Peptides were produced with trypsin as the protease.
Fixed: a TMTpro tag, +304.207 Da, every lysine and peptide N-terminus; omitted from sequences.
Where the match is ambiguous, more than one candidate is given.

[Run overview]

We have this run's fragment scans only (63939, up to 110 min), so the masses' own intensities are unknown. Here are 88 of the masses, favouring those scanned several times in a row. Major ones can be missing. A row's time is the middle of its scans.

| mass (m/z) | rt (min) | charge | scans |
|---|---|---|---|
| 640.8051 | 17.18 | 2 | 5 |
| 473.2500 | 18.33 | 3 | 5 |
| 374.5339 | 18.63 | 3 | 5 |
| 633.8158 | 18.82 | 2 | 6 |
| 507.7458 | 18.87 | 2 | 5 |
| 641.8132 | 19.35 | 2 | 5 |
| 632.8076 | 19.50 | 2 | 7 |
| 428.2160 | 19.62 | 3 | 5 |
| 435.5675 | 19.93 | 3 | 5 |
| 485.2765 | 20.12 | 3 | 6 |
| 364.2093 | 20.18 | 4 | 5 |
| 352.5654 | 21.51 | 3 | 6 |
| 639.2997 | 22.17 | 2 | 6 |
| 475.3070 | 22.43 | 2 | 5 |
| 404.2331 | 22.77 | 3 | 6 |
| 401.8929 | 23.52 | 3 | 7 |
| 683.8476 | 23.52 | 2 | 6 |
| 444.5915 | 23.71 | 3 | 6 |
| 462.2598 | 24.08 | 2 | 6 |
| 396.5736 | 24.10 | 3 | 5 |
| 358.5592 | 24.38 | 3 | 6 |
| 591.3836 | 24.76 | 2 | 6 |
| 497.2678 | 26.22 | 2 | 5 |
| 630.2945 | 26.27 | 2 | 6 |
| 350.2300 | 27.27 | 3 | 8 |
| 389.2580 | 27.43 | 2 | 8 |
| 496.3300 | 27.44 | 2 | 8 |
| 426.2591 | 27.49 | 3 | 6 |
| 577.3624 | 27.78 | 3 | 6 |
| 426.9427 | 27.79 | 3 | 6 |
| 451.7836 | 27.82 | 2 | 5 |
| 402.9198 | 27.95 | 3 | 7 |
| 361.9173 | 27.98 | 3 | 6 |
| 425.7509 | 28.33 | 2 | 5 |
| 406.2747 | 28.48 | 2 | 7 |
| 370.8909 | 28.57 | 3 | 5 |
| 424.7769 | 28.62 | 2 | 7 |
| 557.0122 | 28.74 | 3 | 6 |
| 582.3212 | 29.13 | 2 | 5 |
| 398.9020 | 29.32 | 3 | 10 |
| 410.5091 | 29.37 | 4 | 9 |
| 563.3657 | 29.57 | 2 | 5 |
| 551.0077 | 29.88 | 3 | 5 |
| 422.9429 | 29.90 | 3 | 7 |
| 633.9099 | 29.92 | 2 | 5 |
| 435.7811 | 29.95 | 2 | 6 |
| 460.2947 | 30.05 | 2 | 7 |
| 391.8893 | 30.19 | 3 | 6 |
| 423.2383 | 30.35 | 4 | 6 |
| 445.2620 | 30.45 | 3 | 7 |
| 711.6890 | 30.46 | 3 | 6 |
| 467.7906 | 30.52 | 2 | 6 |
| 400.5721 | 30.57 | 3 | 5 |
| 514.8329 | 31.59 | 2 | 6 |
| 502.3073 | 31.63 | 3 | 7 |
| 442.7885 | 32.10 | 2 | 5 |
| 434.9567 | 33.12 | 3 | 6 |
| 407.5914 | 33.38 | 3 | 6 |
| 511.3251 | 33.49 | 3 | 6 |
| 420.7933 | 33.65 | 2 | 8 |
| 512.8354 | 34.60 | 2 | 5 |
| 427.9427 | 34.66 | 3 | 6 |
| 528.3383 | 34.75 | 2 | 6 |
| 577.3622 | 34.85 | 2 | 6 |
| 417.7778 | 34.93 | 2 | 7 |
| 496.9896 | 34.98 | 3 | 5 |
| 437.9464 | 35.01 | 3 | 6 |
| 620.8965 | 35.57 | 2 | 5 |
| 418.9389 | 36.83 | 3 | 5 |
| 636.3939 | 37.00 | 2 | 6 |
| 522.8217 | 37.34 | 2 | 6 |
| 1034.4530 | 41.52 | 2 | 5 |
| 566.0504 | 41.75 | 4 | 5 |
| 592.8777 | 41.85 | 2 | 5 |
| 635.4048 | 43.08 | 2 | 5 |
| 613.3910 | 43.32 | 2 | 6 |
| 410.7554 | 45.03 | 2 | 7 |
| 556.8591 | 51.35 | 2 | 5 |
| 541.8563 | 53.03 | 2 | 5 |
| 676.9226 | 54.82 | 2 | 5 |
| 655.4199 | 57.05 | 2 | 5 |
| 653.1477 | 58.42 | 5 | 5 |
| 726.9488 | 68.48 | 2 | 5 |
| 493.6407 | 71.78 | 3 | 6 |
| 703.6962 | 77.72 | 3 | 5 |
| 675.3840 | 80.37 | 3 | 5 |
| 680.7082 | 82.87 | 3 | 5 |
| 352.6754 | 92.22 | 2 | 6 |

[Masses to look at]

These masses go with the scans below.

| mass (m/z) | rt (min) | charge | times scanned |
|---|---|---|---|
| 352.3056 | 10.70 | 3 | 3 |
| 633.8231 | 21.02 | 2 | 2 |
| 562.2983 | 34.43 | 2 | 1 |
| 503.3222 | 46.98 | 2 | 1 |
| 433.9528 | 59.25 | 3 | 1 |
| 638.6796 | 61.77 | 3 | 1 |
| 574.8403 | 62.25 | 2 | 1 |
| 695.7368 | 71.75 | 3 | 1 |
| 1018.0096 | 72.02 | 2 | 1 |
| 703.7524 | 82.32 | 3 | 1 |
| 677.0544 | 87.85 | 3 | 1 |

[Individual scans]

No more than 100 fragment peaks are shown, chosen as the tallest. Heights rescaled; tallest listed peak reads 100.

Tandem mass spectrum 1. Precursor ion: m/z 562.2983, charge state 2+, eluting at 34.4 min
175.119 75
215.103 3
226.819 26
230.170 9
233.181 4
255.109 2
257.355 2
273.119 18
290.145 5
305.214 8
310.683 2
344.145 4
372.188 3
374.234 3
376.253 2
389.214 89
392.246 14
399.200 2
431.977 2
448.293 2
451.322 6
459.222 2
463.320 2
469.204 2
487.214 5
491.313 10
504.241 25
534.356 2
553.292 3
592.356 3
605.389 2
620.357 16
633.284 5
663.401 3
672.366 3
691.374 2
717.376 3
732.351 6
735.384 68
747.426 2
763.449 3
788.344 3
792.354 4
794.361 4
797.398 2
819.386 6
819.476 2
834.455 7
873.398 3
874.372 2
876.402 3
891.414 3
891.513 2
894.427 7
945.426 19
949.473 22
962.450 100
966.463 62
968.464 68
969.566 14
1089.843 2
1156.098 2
Peptide call: SVEDVDR (99%)
Peaks accounted for: 175.119: y1; 215.103: internal DV; 273.119: y2-NH3; 290.145: y2; 305.214: intact tag; 344.145: internal VED; 372.188: y3-NH3; 389.214: y3; 392.246: b1; 463.320: a2; 487.214: y4-NH3; 491.313: b2; 504.241: y4; 553.292: prec-H2O++; 592.356: a3; 620.357: b3; 633.284: y5; 717.376: b4-H2O; 732.351: y6; 735.384: b4; 834.455: b5; 949.473: b6

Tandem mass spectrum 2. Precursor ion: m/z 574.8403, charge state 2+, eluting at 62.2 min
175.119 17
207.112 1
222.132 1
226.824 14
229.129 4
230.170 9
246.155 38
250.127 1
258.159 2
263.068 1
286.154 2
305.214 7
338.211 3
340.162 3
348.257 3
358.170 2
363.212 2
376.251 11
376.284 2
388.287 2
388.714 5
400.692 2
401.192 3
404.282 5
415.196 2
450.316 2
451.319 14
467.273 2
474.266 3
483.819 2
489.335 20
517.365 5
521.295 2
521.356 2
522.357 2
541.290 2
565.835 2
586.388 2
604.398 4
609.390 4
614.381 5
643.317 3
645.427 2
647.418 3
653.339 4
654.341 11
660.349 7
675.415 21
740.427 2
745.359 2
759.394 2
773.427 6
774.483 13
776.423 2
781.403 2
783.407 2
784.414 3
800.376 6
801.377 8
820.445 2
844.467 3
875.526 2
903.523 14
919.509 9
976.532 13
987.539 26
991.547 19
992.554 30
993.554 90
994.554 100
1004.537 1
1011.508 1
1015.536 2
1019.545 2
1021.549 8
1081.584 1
Peptide call: AIWVEAR (99%)
Peaks accounted for: 175.119: y1; 229.129: y2-NH3; 246.155: y2; 305.214: intact tag; 348.257: a1; 358.170: y3-NH3; 376.251: b1; 415.196: internal WVE; 474.266: y4; 489.335: b2; 565.835: prec-H2O++; 643.317: y5-NH3; 647.418: a3; 660.349: y5; 675.415: b3; 773.427: y6; 774.483: b4; 875.526: a5; 903.523: b5
Likely also present: YADM[Oxidation]LAMSAK [z=3] - 451.319: y1; 522.357: y2; 609.390: y3; 654.341: b3; 740.427: y4; 801.377: b4

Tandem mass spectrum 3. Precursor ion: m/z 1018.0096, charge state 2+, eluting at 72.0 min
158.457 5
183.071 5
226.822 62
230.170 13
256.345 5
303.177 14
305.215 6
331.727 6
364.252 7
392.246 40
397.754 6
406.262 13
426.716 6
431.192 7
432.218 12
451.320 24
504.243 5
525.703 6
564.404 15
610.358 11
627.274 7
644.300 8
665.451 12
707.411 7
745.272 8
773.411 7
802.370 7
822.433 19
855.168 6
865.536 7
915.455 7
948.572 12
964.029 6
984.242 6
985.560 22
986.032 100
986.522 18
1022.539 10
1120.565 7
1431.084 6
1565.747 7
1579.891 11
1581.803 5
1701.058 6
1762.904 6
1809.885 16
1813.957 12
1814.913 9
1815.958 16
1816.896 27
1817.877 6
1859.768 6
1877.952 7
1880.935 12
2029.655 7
Peptide call: TGFYM[Oxidation]SLIGTPDEQR (90%)
Peaks accounted for: 303.177: y2; 305.215: intact tag; 406.262: b1; 432.218: y3; 610.358: b3; 627.274: y5-NH3; 644.300: y5; 773.411: b4; 802.370: y7; 915.455: y8; 1120.565: b7

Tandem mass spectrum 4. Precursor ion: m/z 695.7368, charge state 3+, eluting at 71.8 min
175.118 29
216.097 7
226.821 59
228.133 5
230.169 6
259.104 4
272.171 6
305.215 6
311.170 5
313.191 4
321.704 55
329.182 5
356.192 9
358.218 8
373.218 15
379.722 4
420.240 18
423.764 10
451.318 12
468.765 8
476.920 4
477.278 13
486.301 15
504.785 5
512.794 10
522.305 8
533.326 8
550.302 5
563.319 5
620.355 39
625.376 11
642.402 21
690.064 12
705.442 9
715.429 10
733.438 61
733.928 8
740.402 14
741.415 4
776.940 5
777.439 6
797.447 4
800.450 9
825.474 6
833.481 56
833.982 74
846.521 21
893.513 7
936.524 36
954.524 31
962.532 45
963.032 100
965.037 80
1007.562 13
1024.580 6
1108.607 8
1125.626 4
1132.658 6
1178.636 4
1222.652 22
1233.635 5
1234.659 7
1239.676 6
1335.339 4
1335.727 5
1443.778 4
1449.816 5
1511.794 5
Peptide call: DLSLINTAPVDRLPTR (99%)
Peaks accounted for: 175.118: y1; 216.097: internal NT; 228.133: internal IN; 305.215: intact tag; 311.170: internal INT-H2O; 313.191: y5-NH3++; 321.704: y5++; 329.182: internal INT; 356.192: y3-NH3; 373.218: y3; 420.240: b1; 468.765: y8-NH3++; 477.278: y8++; 486.301: y4; 512.794: y9++; 533.326: b2; 563.319: y10++; 620.355: b3; 625.376: y5-NH3; 642.402: y5; 690.064: prec-NH3+++; 705.442: a4; 715.429: b4-H2O; 733.438: b4; 740.402: y6-NH3; 776.940: y14++; 777.439: y14++ 13C; 800.450: b12++; 833.481: y15++; 833.982: y15++ 13C; 846.521: b5; 936.524: y8-NH3; 1007.562: y9-NH3; 1024.580: y9; 1108.607: y10-NH3; 1125.626: y10; 1132.658: b8; 1222.652: y11-NH3; 1239.676: y11; 1335.727: y12-NH3

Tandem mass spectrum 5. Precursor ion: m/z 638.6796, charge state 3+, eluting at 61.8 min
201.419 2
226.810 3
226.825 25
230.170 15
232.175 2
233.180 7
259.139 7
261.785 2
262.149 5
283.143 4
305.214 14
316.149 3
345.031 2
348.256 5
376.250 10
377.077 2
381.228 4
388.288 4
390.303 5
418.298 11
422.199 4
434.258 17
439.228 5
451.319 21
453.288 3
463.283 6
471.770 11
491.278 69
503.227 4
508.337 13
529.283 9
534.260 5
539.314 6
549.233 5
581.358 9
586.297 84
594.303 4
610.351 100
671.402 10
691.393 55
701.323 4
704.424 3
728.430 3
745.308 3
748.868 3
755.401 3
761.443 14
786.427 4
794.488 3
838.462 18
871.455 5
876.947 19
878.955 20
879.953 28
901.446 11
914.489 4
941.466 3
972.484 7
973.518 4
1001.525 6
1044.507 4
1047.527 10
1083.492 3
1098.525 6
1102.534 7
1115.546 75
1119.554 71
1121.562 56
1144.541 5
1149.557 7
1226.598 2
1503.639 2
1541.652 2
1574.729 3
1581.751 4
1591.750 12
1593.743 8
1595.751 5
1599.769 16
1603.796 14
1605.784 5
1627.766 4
Peptide call: IYFEDRDYGK (90%)
Peaks accounted for: 305.214: intact tag; 390.303: a1; 418.298: b1; 451.319: y1; 471.770: y5++; 508.337: y2; 529.283: y6++; 581.358: b2; 671.402: y3; 728.430: b3; 748.868: y9++; 786.427: y4; 972.484: b5; 1226.598: b7-NH3
Likely also present: ASLDFYTR [z=2] - 439.228: y3; 463.283: b2; 586.297: y4; 691.393: b4; 701.323: y5; 838.462: b5; 1001.525: b6

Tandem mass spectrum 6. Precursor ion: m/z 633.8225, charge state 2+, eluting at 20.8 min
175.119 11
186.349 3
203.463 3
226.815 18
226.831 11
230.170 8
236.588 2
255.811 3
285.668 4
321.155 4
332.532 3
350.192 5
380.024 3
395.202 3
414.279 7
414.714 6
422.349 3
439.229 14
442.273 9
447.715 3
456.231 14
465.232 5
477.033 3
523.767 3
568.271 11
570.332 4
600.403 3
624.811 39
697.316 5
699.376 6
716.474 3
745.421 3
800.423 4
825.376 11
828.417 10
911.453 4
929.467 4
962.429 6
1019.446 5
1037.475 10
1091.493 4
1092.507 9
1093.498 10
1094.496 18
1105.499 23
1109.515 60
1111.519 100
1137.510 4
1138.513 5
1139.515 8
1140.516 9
Peptide call: HQEETYR (99%)
Peaks accounted for: 175.119: y1; 321.155: y2-NH3; 414.279: a1; 414.714: b4++; 439.229: y3; 442.273: b1; 456.231: b5-H2O++; 465.232: b5++; 568.271: y4; 570.332: b2; 624.811: prec-H2O++; 697.316: y5; 699.376: b3; 800.423: a4; 825.376: y6; 828.417: b4; 911.453: b5-H2O; 929.467: b5

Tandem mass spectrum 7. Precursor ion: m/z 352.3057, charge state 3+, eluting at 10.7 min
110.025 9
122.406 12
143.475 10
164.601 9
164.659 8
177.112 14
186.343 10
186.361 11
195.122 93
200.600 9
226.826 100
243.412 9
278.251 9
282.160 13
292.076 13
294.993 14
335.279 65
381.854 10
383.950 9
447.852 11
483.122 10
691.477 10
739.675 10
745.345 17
Peptide call: unassigned

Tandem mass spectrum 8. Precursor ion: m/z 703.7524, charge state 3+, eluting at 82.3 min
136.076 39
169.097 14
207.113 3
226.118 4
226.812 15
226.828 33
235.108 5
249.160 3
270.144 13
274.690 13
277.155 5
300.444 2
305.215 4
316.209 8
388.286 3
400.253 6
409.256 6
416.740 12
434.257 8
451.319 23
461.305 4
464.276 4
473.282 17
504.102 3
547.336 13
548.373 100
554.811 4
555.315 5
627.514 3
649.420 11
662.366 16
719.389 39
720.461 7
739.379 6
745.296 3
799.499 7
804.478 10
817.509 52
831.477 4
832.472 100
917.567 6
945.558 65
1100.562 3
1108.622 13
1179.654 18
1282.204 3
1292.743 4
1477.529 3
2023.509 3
Peptide call: EIN[Deamidated]GIIYALPATPK (99%)
Peaks accounted for: 136.076: imm Y; 169.097: internal PA; 207.113: internal YA-CO; 235.108: internal YA; 249.160: internal IY-CO; 270.144: internal PAT; 274.690: y2++; 277.155: internal IY; 305.215: intact tag; 316.209: y3-H2O++; 400.253: y5-H2O++; 409.256: y5++; 434.257: b1; 451.319: y1; 547.336: b2; 548.373: y2; 649.420: y3; 662.366: b3; 719.389: b4; 720.461: y4; 799.499: y5-H2O; 804.478: a5; 817.509: y5; 832.472: b5; 917.567: a6; 945.558: b6; 1108.622: b7; 1179.654: b8; 1292.743: b9

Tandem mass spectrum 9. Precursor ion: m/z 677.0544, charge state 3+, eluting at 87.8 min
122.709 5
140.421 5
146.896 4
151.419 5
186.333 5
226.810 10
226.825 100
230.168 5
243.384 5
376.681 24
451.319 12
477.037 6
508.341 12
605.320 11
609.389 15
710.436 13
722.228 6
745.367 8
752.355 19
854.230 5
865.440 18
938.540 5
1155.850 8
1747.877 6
Peptide call: NADM[Oxidation]LLLDLTTGK (99%)
Peaks accounted for: 451.319: y1; 508.341: y2; 605.320: b3; 609.389: y3; 710.436: y4; 752.355: b4; 865.440: b5; 938.540: y6

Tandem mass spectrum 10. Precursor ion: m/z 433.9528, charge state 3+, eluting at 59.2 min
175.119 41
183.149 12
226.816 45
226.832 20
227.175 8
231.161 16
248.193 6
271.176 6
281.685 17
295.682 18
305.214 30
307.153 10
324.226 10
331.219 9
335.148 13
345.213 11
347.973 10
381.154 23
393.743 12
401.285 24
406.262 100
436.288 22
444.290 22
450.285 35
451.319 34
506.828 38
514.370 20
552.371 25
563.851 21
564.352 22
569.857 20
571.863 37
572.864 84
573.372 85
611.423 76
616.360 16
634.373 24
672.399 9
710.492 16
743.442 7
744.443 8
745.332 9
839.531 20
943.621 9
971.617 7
Peptide call: REVPILLR (99%)
Peaks accounted for: 175.119: y1; 231.161: b1++; 271.176: y2-NH3; 295.682: b2++; 305.214: intact tag; 324.226: internal PIL; 345.213: b3++; 393.743: b4++; 401.285: y3; 450.285: b5++; 506.828: b6++; 514.370: y4; 611.423: y5; 672.399: b3-NH3; 710.492: y6; 839.531: y7

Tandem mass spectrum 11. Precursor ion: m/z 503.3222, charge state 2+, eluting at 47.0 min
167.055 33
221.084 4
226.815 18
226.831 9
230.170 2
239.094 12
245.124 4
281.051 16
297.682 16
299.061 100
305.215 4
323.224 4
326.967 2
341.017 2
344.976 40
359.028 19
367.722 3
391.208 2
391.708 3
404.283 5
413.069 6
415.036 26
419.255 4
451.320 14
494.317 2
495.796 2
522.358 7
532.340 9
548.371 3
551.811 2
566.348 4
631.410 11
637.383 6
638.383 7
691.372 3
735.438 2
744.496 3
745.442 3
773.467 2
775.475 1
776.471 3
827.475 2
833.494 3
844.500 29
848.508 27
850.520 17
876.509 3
Peptide call: not identified

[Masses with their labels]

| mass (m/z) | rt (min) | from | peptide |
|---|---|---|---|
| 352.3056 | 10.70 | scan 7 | unknown |
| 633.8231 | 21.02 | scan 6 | HQEETYR |
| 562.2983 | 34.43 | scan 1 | SVEDVDR |
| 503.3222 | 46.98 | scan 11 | unknown |
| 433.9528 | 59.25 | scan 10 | REVPILLR |
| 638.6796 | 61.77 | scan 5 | IYFEDRDYGK |
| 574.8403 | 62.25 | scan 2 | AIWVEAR |
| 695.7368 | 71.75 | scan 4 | DLSLINTAPVDRLPTR |
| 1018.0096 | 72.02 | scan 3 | TGFYM[Oxidation]SLIGTPDEQR |
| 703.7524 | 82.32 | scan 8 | EIN[Deamidated]GIIYALPATPK |
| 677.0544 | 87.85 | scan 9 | NADM[Oxidation]LLLDLTTGK |